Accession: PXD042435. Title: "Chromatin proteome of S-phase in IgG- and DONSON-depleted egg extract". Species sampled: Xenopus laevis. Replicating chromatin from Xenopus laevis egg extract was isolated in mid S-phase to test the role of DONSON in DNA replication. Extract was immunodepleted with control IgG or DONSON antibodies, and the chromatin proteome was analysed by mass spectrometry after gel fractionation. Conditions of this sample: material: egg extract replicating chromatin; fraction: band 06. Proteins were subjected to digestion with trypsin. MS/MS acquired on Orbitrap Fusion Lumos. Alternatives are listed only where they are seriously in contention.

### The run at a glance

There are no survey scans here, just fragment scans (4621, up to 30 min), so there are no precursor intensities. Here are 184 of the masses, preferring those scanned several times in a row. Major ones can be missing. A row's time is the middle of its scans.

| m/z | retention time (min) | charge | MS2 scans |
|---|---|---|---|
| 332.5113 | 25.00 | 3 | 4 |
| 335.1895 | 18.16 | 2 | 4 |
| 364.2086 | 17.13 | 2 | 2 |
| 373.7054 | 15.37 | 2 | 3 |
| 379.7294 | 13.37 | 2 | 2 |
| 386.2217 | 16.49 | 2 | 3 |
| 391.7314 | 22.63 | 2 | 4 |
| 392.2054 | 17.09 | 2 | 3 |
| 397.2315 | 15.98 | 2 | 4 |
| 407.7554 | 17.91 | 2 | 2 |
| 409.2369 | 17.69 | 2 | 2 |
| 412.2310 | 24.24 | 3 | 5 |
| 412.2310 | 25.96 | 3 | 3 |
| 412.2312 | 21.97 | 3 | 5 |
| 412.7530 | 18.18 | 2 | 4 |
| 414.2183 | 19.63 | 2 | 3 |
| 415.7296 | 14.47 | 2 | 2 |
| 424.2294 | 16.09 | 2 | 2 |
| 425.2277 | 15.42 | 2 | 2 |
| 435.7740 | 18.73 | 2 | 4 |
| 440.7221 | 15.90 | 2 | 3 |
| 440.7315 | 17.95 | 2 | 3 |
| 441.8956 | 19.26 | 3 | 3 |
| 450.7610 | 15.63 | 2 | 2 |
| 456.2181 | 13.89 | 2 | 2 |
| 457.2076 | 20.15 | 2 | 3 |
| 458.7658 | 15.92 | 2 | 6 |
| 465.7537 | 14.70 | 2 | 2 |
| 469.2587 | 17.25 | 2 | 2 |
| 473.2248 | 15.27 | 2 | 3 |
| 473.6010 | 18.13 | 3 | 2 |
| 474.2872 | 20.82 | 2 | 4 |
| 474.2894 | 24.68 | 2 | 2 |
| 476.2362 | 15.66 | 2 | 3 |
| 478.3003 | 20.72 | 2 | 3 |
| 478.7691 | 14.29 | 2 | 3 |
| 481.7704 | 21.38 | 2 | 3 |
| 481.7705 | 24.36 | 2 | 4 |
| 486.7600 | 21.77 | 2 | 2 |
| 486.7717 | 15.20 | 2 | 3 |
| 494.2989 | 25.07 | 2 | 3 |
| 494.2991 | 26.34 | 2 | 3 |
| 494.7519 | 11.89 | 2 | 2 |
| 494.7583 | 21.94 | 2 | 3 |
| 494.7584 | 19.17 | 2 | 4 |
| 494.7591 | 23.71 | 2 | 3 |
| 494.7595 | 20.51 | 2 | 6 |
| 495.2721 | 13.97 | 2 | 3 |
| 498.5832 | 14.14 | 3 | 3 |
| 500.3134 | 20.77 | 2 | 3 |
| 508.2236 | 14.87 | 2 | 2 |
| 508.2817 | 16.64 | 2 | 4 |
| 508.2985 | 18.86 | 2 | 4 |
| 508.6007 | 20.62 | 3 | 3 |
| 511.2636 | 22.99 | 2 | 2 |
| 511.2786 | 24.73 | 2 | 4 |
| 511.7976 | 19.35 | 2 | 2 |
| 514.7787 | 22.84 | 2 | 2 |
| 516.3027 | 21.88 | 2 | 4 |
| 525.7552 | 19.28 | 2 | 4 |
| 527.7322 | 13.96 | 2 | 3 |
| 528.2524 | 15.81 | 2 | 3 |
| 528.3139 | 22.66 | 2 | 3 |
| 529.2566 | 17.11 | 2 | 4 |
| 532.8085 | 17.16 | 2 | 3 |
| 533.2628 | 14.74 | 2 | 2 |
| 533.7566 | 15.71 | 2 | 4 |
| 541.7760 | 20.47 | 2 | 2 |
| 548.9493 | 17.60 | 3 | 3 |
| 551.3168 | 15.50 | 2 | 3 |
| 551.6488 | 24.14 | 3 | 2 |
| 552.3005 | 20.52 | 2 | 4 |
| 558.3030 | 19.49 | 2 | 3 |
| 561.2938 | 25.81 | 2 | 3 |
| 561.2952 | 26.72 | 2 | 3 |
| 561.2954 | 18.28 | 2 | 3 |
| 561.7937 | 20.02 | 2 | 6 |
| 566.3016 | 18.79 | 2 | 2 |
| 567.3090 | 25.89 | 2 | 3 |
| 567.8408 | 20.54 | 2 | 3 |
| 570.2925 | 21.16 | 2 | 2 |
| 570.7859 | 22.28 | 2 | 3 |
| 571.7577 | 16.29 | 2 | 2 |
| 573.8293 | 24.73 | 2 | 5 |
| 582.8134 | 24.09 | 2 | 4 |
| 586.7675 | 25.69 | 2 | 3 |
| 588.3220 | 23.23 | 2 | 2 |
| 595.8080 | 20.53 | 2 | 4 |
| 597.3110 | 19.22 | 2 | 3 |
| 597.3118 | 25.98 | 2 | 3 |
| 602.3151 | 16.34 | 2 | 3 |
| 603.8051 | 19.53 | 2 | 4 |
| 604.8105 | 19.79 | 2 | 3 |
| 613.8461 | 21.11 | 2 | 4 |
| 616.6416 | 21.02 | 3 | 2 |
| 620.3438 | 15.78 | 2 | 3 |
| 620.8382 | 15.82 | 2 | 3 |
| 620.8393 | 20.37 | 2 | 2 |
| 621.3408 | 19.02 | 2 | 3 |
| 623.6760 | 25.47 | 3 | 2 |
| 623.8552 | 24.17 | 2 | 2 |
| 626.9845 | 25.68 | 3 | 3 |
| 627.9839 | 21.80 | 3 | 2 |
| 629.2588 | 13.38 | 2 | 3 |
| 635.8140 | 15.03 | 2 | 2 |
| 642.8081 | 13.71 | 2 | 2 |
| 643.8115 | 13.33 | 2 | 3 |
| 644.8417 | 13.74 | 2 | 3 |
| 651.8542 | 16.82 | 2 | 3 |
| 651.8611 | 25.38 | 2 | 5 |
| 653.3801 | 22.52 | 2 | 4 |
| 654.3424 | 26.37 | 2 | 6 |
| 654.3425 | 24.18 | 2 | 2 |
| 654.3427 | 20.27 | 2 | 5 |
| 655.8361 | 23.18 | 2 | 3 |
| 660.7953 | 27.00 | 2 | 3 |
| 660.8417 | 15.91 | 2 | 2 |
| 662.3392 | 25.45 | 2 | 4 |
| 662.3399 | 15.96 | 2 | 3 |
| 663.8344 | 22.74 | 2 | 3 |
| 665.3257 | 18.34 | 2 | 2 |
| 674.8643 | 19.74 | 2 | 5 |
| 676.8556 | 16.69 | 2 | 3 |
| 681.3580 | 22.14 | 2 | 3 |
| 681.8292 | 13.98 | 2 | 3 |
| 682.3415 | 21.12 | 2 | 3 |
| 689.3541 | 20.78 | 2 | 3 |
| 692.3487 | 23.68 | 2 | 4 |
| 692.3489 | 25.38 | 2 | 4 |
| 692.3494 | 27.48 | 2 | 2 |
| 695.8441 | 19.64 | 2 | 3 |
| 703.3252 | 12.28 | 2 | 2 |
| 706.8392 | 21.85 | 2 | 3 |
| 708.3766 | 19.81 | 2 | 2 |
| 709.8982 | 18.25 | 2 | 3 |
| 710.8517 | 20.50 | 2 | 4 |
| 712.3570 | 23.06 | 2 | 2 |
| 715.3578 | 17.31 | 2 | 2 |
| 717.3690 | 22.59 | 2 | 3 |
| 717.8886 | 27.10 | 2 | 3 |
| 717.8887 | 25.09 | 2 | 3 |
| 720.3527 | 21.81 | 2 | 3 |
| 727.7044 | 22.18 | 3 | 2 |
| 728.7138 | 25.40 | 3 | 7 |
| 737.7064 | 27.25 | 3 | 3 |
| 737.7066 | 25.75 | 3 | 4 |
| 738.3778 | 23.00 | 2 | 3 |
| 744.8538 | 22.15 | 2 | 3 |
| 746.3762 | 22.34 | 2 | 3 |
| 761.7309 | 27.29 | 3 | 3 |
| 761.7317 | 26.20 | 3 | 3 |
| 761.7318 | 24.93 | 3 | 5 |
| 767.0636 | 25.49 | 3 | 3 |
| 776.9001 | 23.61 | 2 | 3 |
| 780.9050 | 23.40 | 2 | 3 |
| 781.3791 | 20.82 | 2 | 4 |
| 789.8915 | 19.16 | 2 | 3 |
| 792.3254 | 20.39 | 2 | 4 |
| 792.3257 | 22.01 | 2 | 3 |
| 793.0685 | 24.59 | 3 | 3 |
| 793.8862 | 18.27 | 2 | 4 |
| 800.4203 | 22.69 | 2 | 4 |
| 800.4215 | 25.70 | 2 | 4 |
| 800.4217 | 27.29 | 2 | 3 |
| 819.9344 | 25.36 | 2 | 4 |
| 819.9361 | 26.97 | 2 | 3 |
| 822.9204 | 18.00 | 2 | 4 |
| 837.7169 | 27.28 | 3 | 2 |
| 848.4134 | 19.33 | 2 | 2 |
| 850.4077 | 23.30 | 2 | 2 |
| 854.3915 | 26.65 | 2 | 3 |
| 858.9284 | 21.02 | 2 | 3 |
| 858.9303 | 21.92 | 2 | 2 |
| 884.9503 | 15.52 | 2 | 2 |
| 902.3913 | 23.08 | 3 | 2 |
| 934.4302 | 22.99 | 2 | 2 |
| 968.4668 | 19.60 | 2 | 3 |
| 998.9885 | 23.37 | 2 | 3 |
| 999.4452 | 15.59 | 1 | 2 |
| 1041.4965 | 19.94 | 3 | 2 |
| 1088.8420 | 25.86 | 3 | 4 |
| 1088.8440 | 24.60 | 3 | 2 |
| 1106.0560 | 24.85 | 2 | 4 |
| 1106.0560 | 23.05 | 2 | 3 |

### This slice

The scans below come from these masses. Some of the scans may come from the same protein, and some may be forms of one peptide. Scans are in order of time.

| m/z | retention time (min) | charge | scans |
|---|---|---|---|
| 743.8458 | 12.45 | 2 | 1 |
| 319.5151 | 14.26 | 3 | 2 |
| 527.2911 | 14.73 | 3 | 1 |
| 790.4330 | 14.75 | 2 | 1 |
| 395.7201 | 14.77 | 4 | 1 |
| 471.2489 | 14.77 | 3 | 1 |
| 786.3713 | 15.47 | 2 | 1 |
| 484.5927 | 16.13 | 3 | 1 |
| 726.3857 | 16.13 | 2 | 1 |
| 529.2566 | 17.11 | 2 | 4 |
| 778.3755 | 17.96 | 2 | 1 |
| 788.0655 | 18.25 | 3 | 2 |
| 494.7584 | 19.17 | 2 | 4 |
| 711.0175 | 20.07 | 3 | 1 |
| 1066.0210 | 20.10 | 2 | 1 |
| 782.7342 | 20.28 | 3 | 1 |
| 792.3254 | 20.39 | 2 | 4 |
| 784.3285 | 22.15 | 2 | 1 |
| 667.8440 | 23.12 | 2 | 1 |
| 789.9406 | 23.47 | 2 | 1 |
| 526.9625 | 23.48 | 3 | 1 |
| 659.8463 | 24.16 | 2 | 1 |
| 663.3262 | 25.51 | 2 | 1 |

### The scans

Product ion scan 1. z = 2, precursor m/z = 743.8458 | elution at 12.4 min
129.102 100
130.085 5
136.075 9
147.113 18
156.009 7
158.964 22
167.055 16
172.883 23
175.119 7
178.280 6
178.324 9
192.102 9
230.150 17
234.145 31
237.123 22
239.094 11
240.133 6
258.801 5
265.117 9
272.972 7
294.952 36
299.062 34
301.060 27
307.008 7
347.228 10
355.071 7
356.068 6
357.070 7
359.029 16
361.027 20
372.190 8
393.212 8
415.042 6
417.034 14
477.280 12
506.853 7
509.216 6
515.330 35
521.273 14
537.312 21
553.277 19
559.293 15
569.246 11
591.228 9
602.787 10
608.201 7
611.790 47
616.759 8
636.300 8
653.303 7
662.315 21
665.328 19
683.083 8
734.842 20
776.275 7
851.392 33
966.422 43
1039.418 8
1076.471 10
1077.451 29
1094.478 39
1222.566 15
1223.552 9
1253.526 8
Explained peaks: {"y1": 147.113, "y2": 234.145, "y3": 347.228, "y6": 665.328, "y8": 851.392, "y9": 966.422, "y10": 1094.478, "y11": 1222.566, "y11++": 611.790, "y12++": 662.315, "b2": 265.117, "b3": 393.212, "b4": 521.273, "b5": 636.300, "b9": 1039.418, "y1-H2O": 129.102, "y1-NH3": 130.085, "y10-H2O": 1076.471, "y10-NH3": 1077.451, "y11-H2O++": 602.787, "y12-H2O++": 653.303, "a2": 237.123, "precursor-H2O++": 734.842, "int. TK": 230.150, "int. KQD": 372.190, "immonium Y": 136.075}
ID: YTKQDGEC(cam)GTLSK
Chance of being right: 0.99
Other candidates: none found

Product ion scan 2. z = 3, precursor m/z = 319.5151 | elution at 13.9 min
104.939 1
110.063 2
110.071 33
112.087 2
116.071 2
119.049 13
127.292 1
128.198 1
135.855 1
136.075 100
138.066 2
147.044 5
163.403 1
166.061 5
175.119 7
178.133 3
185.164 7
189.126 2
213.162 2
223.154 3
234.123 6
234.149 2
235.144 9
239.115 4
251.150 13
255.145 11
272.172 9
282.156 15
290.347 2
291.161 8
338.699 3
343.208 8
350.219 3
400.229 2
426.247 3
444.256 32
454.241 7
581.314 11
Explained peaks: {"y1": 175.119, "y2": 272.172, "y3": 343.208, "y4": 444.256, "y5": 581.314, "y5++": 291.161, "y2-NH3": 255.145, "y4-H2O": 426.247, "y5-H2O++": 282.156, "y6-H2O++": 338.699, "a2": 235.144, "int. VL-CO": 185.164, "int. VL": 213.162, "int. LH-CO": 223.154, "int. HT": 239.115, "int. LH": 251.150, "int. VLH": 350.219, "immonium H": 110.071, "immonium R-NH3": 112.087, "immonium Y": 136.075}
ID: YVLHTAPR
Chance of being right: 0.98
Other candidates: none found
Source protein: Maternal DNA replication licensing factor mcm3 (mmcm3, P49739)

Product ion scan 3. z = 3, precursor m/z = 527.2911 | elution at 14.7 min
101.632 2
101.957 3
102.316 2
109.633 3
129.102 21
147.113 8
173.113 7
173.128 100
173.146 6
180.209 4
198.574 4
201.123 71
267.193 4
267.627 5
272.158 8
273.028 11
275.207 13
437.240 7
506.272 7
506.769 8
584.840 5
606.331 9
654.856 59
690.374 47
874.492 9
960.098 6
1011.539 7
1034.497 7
Explained peaks: {"y1": 147.113, "y2": 275.207, "y8": 1011.539, "y8++": 506.272, "y10++": 606.331, "y11++": 654.856, "y12++": 690.374, "b2": 201.123, "b3": 272.158, "y1-H2O": 129.102, "a2": 173.128, "y8++ isotope": 506.769}
ID: SLAPSIHGHEYIKK
Chance of being right: 0.99
Other candidates: none found
Source protein: Maternal DNA replication licensing factor mcm3 (mmcm3, P49739)

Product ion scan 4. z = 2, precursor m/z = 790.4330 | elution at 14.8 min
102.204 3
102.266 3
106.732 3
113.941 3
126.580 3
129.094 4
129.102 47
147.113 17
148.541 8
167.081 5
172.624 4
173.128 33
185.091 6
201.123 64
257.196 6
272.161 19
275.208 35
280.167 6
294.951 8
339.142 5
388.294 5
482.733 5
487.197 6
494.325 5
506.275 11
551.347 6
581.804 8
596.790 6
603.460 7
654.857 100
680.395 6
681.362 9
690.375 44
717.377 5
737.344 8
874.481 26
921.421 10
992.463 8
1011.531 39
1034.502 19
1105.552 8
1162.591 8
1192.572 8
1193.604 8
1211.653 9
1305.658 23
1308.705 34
The same neutral mass as scan 3, at another charge and at about the same time. Recurring here: that scan's b2, b3, y1, y2, y8, y8++, y11++ and y12++.
Explained peaks: {"y1": 147.113, "y2": 275.208, "y3": 388.294, "y5": 680.395, "y7": 874.481, "y8": 1011.531, "y8++": 506.275, "y10": 1211.653, "y11": 1308.705, "y11++": 654.857, "y12++": 690.375, "b2": 201.123, "b3": 272.161, "b11": 1192.572, "b11++": 596.790, "b12": 1305.658, "b13++": 717.377, "y1-H2O": 129.102, "y2-H2O": 257.196, "a2": 173.128, "int. PS-H2O": 167.081, "int. PS": 185.091, "int. GHEY": 487.197}
ID: SLAPSIHGHEYIKK
Chance of being right: 0.99
Other candidates: none found
Source protein: Maternal DNA replication licensing factor mcm3 (mmcm3, P49739)

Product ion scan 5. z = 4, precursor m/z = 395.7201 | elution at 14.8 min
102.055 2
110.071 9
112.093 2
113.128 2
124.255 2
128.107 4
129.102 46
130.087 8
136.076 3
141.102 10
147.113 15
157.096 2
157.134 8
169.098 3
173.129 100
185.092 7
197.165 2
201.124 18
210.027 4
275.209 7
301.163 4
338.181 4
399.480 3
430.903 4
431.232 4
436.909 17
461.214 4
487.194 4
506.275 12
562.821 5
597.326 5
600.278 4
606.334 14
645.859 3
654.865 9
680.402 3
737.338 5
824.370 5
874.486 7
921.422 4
Same neutral mass as scan 4, at another charge and at about the same time. The peaks in common include scan 4's b2, y1, y2, y5, y7, y8++ and y11++.
Explained peaks: {"y1": 147.113, "y2": 275.209, "y5": 680.402, "y7": 874.486, "y8++": 506.275, "y9++": 562.821, "y10++": 606.334, "y11++": 654.865, "y11+++": 436.909, "b2": 201.124, "y1-H2O": 129.102, "y1-NH3": 130.087, "y10-H2O++": 597.326, "y11-H2O++": 645.859, "a2": 173.129, "int. AP-CO": 141.102, "int. AP": 169.098, "int. PS": 185.092, "int. SIH": 338.181, "int. GHEY": 487.194, "immonium E": 102.055, "immonium H": 110.071, "immonium Y": 136.076}
ID: SLAPSIHGHEYIKK
Chance of being right: 0.99
Other candidates: none found
Source protein: Maternal DNA replication licensing factor mcm3 (mmcm3, P49739)

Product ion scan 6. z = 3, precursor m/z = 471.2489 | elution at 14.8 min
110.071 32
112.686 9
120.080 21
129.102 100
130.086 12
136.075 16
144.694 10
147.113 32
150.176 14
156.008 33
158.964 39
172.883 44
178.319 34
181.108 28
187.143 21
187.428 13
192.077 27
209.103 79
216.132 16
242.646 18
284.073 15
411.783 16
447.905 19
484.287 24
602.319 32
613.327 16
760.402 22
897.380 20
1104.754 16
Explained peaks: {"y1": 147.113, "y4": 484.287, "y4++": 242.646, "y5": 613.327, "y6": 760.402, "y10++": 602.319, "b2": 209.103, "y1-H2O": 129.102, "y1-NH3": 130.086, "y2-H2O": 216.132, "a2": 181.108, "immonium H": 110.071, "immonium F": 120.080}
ID: AHSKDIFEHLSK
Chance of being right: 0.90
Other candidates: none found
Source protein: Maternal DNA replication licensing factor mcm3 (mmcm3, P49739)

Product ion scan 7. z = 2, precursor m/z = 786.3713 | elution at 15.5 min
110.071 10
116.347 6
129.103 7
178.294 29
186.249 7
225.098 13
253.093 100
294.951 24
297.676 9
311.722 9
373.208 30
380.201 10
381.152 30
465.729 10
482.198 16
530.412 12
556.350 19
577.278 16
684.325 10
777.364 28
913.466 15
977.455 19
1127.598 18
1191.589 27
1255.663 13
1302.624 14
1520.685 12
Explained peaks: {"y3": 373.208, "y8": 977.455, "y10": 1191.589, "b2": 253.093, "b3": 381.152, "b4": 482.198, "y1-H2O": 129.103, "y8-CH4SO": 913.466, "y10-CH4SO": 1127.598, "y11-NH3": 1302.624, "b5-H2O": 577.278, "a2": 225.098, "precursor-H2O++": 777.364, "immonium H": 110.071}
ID: DHQTLSIQEM(ox)PEK
Chance of being right: 0.90
Other candidates: none found
Source protein: Maternal DNA replication licensing factor mcm3 (mmcm3, P49739)

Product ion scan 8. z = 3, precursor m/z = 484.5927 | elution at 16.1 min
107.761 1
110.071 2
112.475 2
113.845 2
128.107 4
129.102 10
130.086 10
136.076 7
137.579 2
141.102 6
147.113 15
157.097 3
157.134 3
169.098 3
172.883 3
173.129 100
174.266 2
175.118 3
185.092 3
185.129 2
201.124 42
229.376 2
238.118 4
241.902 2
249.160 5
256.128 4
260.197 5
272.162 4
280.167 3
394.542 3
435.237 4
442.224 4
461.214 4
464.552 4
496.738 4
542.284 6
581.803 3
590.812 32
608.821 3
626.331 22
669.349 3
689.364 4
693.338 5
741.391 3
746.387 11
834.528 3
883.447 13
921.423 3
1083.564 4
Against scan 5, the neutral mass is about 128.10 Da lighter. Recurring here: that scan's b2 and y1. Shifted by that mass, divided by the ion's charge: scan 5's y7 to 746.387 (y6 here), y8++ to 442.224 (y7++ here), y10++ to 542.284 (y9++ here), y11++ to 590.812 (y10++ here).
Explained peaks: {"y1": 147.113, "y2": 260.197, "y5": 689.364, "y6": 746.387, "y7": 883.447, "y7++": 442.224, "y9": 1083.564, "y9++": 542.284, "y10++": 590.812, "y11++": 626.331, "b2": 201.124, "b3": 272.162, "y1-H2O": 129.102, "y1-NH3": 130.086, "y10-H2O++": 581.803, "a2": 173.129, "int. AP-CO": 141.102, "int. PS-CO": 157.097, "int. LA-CO": 157.134, "int. AP": 169.098, "int. PS": 185.092, "int. LA": 185.129, "int. APS-H2O": 238.118, "int. APS": 256.128, "int. PSIH": 435.237, "immonium H": 110.071, "immonium Y": 136.076}
ID: SLAPSIHGHEYIK
Chance of being right: 0.99
Other candidates: none found
Source protein: Maternal DNA replication licensing factor mcm3 (mmcm3, P49739)

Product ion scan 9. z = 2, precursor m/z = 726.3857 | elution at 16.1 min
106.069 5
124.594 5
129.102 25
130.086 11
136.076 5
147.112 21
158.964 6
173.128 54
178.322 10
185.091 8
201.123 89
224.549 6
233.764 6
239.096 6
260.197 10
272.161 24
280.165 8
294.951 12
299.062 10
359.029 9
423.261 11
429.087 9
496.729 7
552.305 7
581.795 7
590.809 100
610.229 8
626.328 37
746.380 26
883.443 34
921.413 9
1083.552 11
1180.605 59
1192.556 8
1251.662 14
The same neutral mass as scan 8, in a different charge state and at about the same time. Recurring here: that scan's b3, y1, y2, y6, y7, y9, y10++ and y11++.
Explained peaks: {"y1": 147.112, "y2": 260.197, "y3": 423.261, "y4": 552.305, "y6": 746.380, "y7": 883.443, "y9": 1083.552, "y10": 1180.605, "y10++": 590.809, "y11": 1251.662, "y11++": 626.328, "b2": 201.123, "b3": 272.161, "b11": 1192.556, "y1-H2O": 129.102, "y1-NH3": 130.086, "y10-H2O++": 581.795, "a2": 173.128, "int. PS": 185.091, "immonium Y": 136.076}
ID: SLAPSIHGHEYIK
Chance of being right: 0.99
Other candidates: none found
Source protein: Maternal DNA replication licensing factor mcm3 (mmcm3, P49739)

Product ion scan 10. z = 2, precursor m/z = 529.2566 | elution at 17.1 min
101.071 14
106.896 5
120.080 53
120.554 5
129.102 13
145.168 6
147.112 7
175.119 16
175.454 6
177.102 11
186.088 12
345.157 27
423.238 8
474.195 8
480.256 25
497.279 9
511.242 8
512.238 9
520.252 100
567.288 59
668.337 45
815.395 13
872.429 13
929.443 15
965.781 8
Explained peaks: {"y1": 175.119, "y3": 423.238, "y4": 480.256, "y5": 567.288, "y6": 668.337, "y7": 815.395, "y8": 872.429, "y9": 929.443, "b2": 186.088, "b5-NH3": 474.195, "a1": 101.071, "precursor-H2O++": 520.252, "immonium F": 120.080}
ID: QGGFTSGTFR
Chance of being right: 0.99
Other candidates: none found
Source protein: Maternal DNA replication licensing factor mcm3 (mmcm3, P49739)

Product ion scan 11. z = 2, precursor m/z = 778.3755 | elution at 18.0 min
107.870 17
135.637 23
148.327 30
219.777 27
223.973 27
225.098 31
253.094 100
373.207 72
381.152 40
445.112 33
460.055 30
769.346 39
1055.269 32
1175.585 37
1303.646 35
Compared with scan 7, this peptide measures about 15.99 Da lighter. Shared peaks include scan 7's b2, b3 and y3. Moved by the same mass: scan 7's y10 to 1175.585.
Explained peaks: {"y3": 373.207, "y10": 1175.585, "y11": 1303.646, "b2": 253.094, "b3": 381.152, "a2": 225.098}
ID: DHQTLSIQEMPEK
Chance of being right: 0.90
Other candidates: none found
Source protein: Maternal DNA replication licensing factor mcm3 (mmcm3, P49739)

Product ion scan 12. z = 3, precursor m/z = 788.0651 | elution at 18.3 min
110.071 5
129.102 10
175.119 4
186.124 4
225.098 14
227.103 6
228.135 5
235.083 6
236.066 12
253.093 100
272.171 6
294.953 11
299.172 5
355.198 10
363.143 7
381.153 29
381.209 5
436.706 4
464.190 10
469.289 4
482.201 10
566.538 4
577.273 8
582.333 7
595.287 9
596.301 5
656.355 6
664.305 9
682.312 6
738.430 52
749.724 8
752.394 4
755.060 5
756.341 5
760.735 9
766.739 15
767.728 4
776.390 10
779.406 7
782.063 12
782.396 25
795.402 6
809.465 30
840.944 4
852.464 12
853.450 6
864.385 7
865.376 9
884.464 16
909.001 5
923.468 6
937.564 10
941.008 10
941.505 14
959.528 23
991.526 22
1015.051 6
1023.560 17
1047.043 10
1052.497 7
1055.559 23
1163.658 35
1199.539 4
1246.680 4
Compared with scan 7, this peptide measures about 790.45 Da heavier. Shared peaks include scan 7's b2, b3 and b4. Moved by the same mass: scan 7's y3 to 1163.658 (y11 here).
Explained peaks: {"y1": 175.119, "y2": 272.171, "y7": 738.430, "y8": 809.465, "y9": 937.564, "y9++": 469.289, "y11": 1163.658, "y11++": 582.333, "y15++": 840.944, "y16++": 884.464, "y17++": 941.008, "y18++": 991.526, "y19++": 1055.559, "y20+++": 749.724, "b2": 253.093, "b3": 381.153, "b4": 482.201, "b5": 595.287, "b6": 682.312, "b7": 795.402, "b8": 923.468, "b9": 1052.497, "b10": 1199.539, "y16-CH4SO++": 852.464, "y17-CH4SO++": 909.001, "y18-CH4SO++": 959.528, "y19-CH4SO++": 1023.560, "y19-NH3++": 1047.043, "b2-H2O": 235.083, "b3-H2O": 363.143, "b4-H2O": 464.190, "b5-H2O": 577.273, "b6-H2O": 664.305, "a2": 225.098, "precursor-CH4SO+++": 766.739, "precursor-H2O+++": 782.063, "precursor-NH3+++": 782.396, "int. PE": 227.103, "int. GQL": 299.172, "int. PEK": 355.198, "immonium H": 110.071, "y17++ isotope": 941.505}
ID: DHQTLSIQEM(ox)PEKAPAGQLPR
Chance of being right: 0.99
Other candidates: none found
Source protein: Maternal DNA replication licensing factor mcm3 (mmcm3, P49739)

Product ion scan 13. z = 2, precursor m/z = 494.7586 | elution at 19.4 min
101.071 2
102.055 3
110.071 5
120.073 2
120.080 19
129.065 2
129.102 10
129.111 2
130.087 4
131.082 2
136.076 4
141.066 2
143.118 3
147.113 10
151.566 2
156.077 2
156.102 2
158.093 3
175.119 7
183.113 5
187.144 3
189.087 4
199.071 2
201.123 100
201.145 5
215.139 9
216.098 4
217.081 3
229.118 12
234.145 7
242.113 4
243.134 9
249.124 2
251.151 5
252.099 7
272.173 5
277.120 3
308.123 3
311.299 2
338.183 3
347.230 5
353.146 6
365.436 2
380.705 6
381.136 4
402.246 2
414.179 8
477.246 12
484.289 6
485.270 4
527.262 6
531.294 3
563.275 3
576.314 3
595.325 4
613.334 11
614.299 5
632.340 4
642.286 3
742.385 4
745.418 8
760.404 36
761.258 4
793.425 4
Compared with scan 6, this peptide measures about 423.22 Da lighter. Shared peaks include scan 6's y1, y4, y5 and y6.
Explained peaks: {"y1": 147.113, "y2": 234.145, "y3": 347.230, "y4": 484.289, "y5": 613.334, "y6": 760.404, "y6++": 380.705, "b2": 229.118, "b5": 642.286, "y1-H2O": 129.102, "y1-NH3": 130.087, "y5-H2O": 595.325, "y6-H2O": 742.385, "a2": 201.123, "a5": 614.299, "int. FE-CO": 249.124, "int. HL": 251.151, "int. FE": 277.120, "int. HLS": 338.183, "int. FEH": 414.179, "int. IFEH": 527.262, "immonium E": 102.055, "immonium H": 110.071, "immonium F": 120.080}
ID: DIFEHLSK
Chance of being right: 0.99
Other candidates: none found
Source protein: Maternal DNA replication licensing factor mcm3 (mmcm3, P49739)

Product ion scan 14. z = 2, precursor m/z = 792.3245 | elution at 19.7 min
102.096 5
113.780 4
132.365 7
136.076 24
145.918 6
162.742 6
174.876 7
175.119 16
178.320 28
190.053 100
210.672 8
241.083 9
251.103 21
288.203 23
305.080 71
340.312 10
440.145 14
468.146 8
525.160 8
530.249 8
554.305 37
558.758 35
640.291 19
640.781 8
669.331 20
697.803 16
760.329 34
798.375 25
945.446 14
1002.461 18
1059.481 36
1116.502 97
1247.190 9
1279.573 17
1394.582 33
Explained peaks: {"y1": 175.119, "y2": 288.203, "y4": 554.305, "y5": 669.331, "y6": 798.375, "y7": 945.446, "y8": 1002.461, "y9": 1059.481, "y9++": 530.249, "y10": 1116.502, "y10++": 558.758, "y11": 1279.573, "y11++": 640.291, "y12": 1394.582, "y12++": 697.803, "b1": 190.053, "b2": 305.080, "b3": 468.146, "b4": 525.160, "b2-CH4SO": 241.083, "a3": 440.145, "precursor-CH4SO++": 760.329, "immonium Y": 136.076}
ID: (ac)-M(ox)DYGGGFEDHELR
Chance of being right: 0.99
Other candidates: none found
Source protein: Maternal DNA replication licensing factor mcm3 (mmcm3, P49739)

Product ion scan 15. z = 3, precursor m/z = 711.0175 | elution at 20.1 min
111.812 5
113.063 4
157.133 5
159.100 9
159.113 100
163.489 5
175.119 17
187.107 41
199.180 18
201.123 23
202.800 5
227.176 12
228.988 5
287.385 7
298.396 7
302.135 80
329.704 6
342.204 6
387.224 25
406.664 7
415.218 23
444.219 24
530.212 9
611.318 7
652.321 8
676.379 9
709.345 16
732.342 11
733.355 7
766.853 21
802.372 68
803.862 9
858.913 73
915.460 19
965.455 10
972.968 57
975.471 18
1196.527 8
Explained peaks: {"y1": 175.119, "y4": 444.219, "y6": 732.342, "y8": 975.471, "y12++": 709.345, "y13++": 766.853, "y14++": 802.372, "y15++": 858.913, "y16++": 915.460, "y17++": 972.968, "b2": 187.107, "b3": 302.135, "b4": 415.218, "a2": 159.113, "a4": 387.224, "int. II-CO": 199.180, "int. II": 227.176, "int. DII": 342.204}
ID: SVDIIADDDLVDKC(cam)KPGDR
Chance of being right: 0.99
Other candidates: none found
Source protein: Maternal DNA replication licensing factor mcm3 (mmcm3, P49739)

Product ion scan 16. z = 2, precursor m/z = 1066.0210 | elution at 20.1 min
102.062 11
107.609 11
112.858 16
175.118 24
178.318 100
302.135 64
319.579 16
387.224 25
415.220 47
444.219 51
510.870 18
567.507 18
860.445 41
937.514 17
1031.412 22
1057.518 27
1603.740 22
The same neutral mass as scan 15, at another charge and at about the same time. Recurring here: scan 15's b3, b4, y1 and y4.
Explained peaks: {"y1": 175.118, "y4": 444.219, "y7": 860.445, "y14": 1603.740, "b3": 302.135, "b4": 415.220, "b10": 1057.518, "a4": 387.224}
ID: SVDIIADDDLVDKC(cam)KPGDR
Chance of being right: 0.90
Other candidates: none found
Source protein: Maternal DNA replication licensing factor mcm3 (mmcm3, P49739)

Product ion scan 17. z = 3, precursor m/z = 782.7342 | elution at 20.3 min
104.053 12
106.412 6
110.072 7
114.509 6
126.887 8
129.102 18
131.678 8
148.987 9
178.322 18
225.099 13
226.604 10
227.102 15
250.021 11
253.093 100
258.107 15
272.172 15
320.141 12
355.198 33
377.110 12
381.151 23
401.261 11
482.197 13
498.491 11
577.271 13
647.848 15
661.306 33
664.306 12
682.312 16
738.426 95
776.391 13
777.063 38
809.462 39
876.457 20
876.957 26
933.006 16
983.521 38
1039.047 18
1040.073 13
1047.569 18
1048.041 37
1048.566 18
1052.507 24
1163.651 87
Relative to scan 12, the neutral mass is about 15.99 Da lighter. Recurring here: scan 12's b3, b4, b6, b9, y2, y7, y8 and y11. Shifted by that mass, divided by the ion's charge: scan 12's y16++ to 876.457, y17++ to 933.006, y18++ to 983.521, y19++ to 1047.569.
Explained peaks: {"y2": 272.172, "y7": 738.426, "y8": 809.462, "y11": 1163.651, "y12++": 647.848, "y14++": 776.391, "y16++": 876.457, "y17++": 933.006, "y18++": 983.521, "y19++": 1047.569, "b2": 253.093, "b3": 381.151, "b4": 482.197, "b6": 682.312, "b9": 1052.507, "y19-NH3++": 1039.047, "b5-H2O": 577.271, "b6-H2O": 664.306, "a2": 225.099, "precursor-NH3+++": 777.063, "int. PE": 227.102, "int. QE": 258.107, "int. PEK": 355.198, "immonium M": 104.053, "immonium H": 110.072, "y16++ isotope": 876.957}
ID: DHQTLSIQEMPEKAPAGQLPR
Chance of being right: 0.99
Other candidates: none found
Source protein: Maternal DNA replication licensing factor mcm3 (mmcm3, P49739)

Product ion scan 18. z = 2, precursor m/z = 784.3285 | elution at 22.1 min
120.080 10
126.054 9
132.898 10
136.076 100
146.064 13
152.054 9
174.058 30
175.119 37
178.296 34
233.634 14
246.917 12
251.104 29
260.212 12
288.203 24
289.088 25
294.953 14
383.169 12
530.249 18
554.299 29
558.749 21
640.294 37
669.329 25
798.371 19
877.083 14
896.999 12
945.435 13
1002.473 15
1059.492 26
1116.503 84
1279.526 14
Relative to scan 14, the neutral mass is about 15.99 Da lighter. Recurring here: scan 14's y6, y7, y8, y9, y9++, y10, y10++ and y11++. Moved by the same mass: that scan's b1 to 174.058, b2 to 289.088.
Explained peaks: {"y1": 175.119, "y2": 288.203, "y4": 554.299, "y5": 669.329, "y6": 798.371, "y7": 945.435, "y8": 1002.473, "y9": 1059.492, "y9++": 530.249, "y10": 1116.503, "y10++": 558.749, "y11++": 640.294, "b1": 174.058, "b2": 289.088, "a1": 146.064, "immonium F": 120.080, "immonium Y": 136.076}
ID: (ac)-MDYGGGFEDHELR
Chance of being right: 0.99
Other candidates: none found
Source protein: Maternal DNA replication licensing factor mcm3 (mmcm3, P49739)

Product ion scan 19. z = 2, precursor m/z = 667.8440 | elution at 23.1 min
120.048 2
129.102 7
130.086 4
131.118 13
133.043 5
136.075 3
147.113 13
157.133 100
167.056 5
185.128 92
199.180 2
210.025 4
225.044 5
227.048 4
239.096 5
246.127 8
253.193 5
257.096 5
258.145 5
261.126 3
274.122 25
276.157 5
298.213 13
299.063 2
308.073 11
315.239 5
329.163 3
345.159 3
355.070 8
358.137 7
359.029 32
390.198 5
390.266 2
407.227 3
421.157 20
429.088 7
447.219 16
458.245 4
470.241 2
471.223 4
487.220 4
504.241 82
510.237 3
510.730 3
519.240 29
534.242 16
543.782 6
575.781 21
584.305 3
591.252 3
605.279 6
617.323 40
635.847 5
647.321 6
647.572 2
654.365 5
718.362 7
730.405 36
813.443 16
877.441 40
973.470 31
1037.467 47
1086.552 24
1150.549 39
Explained peaks: {"y1": 147.113, "y2": 276.157, "y3": 390.198, "y4": 447.219, "y5": 504.241, "y6": 617.323, "y7": 730.405, "y8": 877.441, "y9": 1037.467, "y9++": 519.240, "y10": 1150.549, "y10++": 575.781, "b2": 185.128, "b3": 298.213, "b4": 458.245, "b5": 605.279, "b6": 718.362, "y1-H2O": 129.102, "y1-NH3": 130.086, "y2-H2O": 258.145, "y5-NH3": 487.220, "y9-CH4SO": 973.470, "y9-H2O++": 510.237, "y9-NH3++": 510.730, "y10-CH4SO++": 543.782, "b6-CH4SO": 654.365, "b7-H2O": 813.443, "a2": 157.133, "precursor-CH4SO++": 635.847, "int. LC(cam)-CO": 246.127, "int. M(ox)L": 261.126, "int. LC(cam)": 274.122, "int. C(cam)M(ox)": 308.073, "int. GGNE": 358.137, "int. LC(cam)M(ox)": 421.157, "int. ILC(cam)M(ox)": 534.242, "immonium C(cam)": 133.043}
ID: AILC(cam)M(ox)LLGGNEK
Chance of being right: 0.99
Other candidates: none found
Source protein: Maternal DNA replication licensing factor mcm3 (mmcm3, P49739)

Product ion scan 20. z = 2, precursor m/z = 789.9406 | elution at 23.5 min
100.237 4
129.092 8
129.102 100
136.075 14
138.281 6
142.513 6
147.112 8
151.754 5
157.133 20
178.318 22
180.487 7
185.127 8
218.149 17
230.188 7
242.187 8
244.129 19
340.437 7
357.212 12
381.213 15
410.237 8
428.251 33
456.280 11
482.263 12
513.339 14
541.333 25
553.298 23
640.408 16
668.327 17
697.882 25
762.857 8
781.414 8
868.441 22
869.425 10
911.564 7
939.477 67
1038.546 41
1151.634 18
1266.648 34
Explained peaks: {"y1": 147.112, "y2": 218.149, "y3": 381.213, "y4": 482.263, "y5": 553.298, "y6": 668.327, "y7": 781.414, "y8": 868.441, "y9": 939.477, "y10": 1038.546, "y11": 1151.634, "y12": 1266.648, "y13++": 697.882, "b2": 185.127, "b4": 428.251, "b5": 541.333, "b6": 640.408, "b9": 911.564, "b9++": 456.280, "y1-H2O": 129.102, "b4-H2O": 410.237, "a2": 157.133, "a5": 513.339, "int. LK": 242.187, "int. KD": 244.129, "int. LKD": 357.212, "immonium Y": 136.075}
ID: ALKDLVASIDATYAK
Chance of being right: 0.99
Other candidates: none found
Source protein: Maternal DNA replication licensing factor mcm3 (mmcm3, P49739)

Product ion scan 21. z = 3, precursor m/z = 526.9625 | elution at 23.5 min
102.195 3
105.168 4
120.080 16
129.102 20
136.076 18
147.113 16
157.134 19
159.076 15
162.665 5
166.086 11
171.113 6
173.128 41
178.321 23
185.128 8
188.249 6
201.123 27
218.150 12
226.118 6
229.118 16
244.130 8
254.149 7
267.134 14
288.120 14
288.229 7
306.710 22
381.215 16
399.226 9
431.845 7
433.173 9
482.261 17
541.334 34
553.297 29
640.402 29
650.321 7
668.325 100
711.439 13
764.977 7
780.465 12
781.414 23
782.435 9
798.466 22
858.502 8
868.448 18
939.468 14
The same neutral mass as scan 20, in a different charge state and at about the same time. Shared peaks include that scan's y1, y2, y3, y4, y5, y6, y7 and y8.
Explained peaks: {"y1": 147.113, "y2": 218.150, "y3": 381.215, "y4": 482.261, "y5": 553.297, "y6": 668.325, "y7": 781.414, "y8": 868.448, "b2": 185.128, "b5": 541.334, "b6": 640.402, "b7": 711.439, "b8": 798.466, "y1-H2O": 129.102, "y2-NH3": 201.123, "b8-H2O": 780.465, "a2": 157.134, "int. AS": 159.076, "int. VA": 171.113, "int. DL": 229.118, "int. KD": 244.130, "int. DAT": 288.120, "int. DLVA": 399.226, "immonium Y": 136.076}
ID: ALKDLVASIDATYAK
Chance of being right: 0.99
Other candidates: none found
Source protein: Maternal DNA replication licensing factor mcm3 (mmcm3, P49739)

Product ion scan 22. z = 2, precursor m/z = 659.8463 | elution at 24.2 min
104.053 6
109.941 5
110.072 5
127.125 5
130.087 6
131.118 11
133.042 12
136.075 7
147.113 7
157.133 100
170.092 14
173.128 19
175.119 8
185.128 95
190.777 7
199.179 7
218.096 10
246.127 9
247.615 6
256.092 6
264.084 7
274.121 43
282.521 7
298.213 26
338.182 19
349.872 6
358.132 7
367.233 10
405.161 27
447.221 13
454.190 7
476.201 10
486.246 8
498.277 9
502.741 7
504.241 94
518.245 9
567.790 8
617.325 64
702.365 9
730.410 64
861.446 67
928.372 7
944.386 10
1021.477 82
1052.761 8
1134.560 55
Compared with scan 19, this peptide measures about 16.00 Da lighter. Shared peaks include that scan's b2, b3, y1, y4, y5, y6 and y7. Moved by the same mass, divided by the ion's charge: that scan's b6 to 702.365, y8 to 861.446, y9 to 1021.477, y10 to 1134.560, y10++ to 567.790.
Explained peaks: {"y1": 147.113, "y4": 447.221, "y5": 504.241, "y6": 617.325, "y7": 730.410, "y8": 861.446, "y9": 1021.477, "y10": 1134.560, "y10++": 567.790, "b2": 185.128, "b3": 298.213, "b6": 702.365, "y1-NH3": 130.087, "a2": 157.133, "int. LC(cam)-CO": 246.127, "int. LC(cam)": 274.121, "int. GGNE": 358.132, "int. LC(cam)M": 405.161, "int. ILC(cam)M": 518.245, "immonium M": 104.053, "immonium C(cam)": 133.042}
ID: AILC(cam)MLLGGNEK
Chance of being right: 0.99
Other candidates: none found
Source protein: Maternal DNA replication licensing factor mcm3 (mmcm3, P49739)

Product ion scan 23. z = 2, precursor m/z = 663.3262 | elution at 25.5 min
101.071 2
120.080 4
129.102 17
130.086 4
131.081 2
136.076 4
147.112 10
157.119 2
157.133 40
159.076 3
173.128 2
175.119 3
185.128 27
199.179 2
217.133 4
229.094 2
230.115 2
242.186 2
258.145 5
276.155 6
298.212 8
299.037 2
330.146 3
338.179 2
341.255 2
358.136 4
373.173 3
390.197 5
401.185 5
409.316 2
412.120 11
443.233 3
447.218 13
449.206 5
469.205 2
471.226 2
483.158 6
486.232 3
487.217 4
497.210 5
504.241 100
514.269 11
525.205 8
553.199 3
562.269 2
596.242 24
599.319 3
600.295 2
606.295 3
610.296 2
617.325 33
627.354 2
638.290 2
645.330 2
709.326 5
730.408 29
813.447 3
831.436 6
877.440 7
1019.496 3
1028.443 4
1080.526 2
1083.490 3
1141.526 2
Relative to scan 19, this peptide measures about 9.04 Da lighter. Recurring here: scan 19's y1, y2, y3, y4, y5, y6, y7 and y8. Moved by the same mass: that scan's b4 to 449.206, b5 to 596.242, b6 to 709.326, y9 to 1028.443, y10 to 1141.526.
Explained peaks: {"y1": 147.112, "y2": 276.155, "y3": 390.197, "y4": 447.218, "y5": 504.241, "y6": 617.325, "y7": 730.408, "y8": 877.440, "y9": 1028.443, "y10": 1141.526, "b2": 185.128, "b3": 298.212, "b4": 449.206, "b5": 596.242, "b6": 709.326, "y1-H2O": 129.102, "y1-NH3": 130.086, "y2-H2O": 258.145, "y3-NH3": 373.173, "y5-H2O": 486.232, "y5-NH3": 487.217, "y6-H2O": 599.319, "y6-NH3": 600.295, "y8-CH4SO": 813.447, "b6-CH4SO": 645.330, "a2": 157.133, "int. GGN": 229.094, "int. C(triox)M(ox)": 299.037, "int. GGNE": 358.136, "int. LC(triox)M(ox)": 412.120, "int. ILC(triox)M(ox)": 525.205}
ID: AILC(triox)M(ox)LLGGNEK
Chance of being right: 0.90
Other candidates: none found
Source protein: Maternal DNA replication licensing factor mcm3 (mmcm3, P49739)

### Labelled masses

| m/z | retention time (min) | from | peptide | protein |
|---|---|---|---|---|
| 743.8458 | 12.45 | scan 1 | YTKQDGEC(cam)GTLSK | - |
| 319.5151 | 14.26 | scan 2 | YVLHTAPR | mmcm3 |
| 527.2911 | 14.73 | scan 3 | SLAPSIHGHEYIKK | mmcm3 |
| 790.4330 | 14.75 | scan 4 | SLAPSIHGHEYIKK | mmcm3 |
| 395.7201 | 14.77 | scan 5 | SLAPSIHGHEYIKK | mmcm3 |
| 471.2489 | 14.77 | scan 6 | AHSKDIFEHLSK | mmcm3 |
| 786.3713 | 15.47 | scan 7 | DHQTLSIQEM(ox)PEK | mmcm3 |
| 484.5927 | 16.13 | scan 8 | SLAPSIHGHEYIK | mmcm3 |
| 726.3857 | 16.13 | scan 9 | SLAPSIHGHEYIK | mmcm3 |
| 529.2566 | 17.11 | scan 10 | QGGFTSGTFR | mmcm3 |
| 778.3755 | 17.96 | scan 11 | DHQTLSIQEMPEK | mmcm3 |
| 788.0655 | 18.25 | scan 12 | DHQTLSIQEM(ox)PEKAPAGQLPR | mmcm3 |
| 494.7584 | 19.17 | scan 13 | DIFEHLSK | mmcm3 |
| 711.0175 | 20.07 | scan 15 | SVDIIADDDLVDKC(cam)KPGDR | mmcm3 |
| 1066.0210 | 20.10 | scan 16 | SVDIIADDDLVDKC(cam)KPGDR | mmcm3 |
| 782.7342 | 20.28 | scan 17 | DHQTLSIQEMPEKAPAGQLPR | mmcm3 |
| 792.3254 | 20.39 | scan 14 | (ac)-M(ox)DYGGGFEDHELR | mmcm3 |
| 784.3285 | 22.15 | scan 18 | (ac)-MDYGGGFEDHELR | mmcm3 |
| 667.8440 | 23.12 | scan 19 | AILC(cam)M(ox)LLGGNEK | mmcm3 |
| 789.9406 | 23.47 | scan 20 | ALKDLVASIDATYAK | mmcm3 |
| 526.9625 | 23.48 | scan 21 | ALKDLVASIDATYAK | mmcm3 |
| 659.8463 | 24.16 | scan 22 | AILC(cam)MLLGGNEK | mmcm3 |
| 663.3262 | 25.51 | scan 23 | AILC(triox)M(ox)LLGGNEK | mmcm3 |

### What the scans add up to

- Scans 2, 3, 4, 5, 6, 7, 8, 9, 10, 11, 12, 13, 14, 15, 16, 17, 18, 19, 20, 21, 22 and 23: 12 peptides of Maternal DNA replication licensing factor mcm3 (mmcm3, P49739). These scans cover residues 1-13, 79-93, 195-234, 248-257, 290-327 and 357-364 of its 807 residues.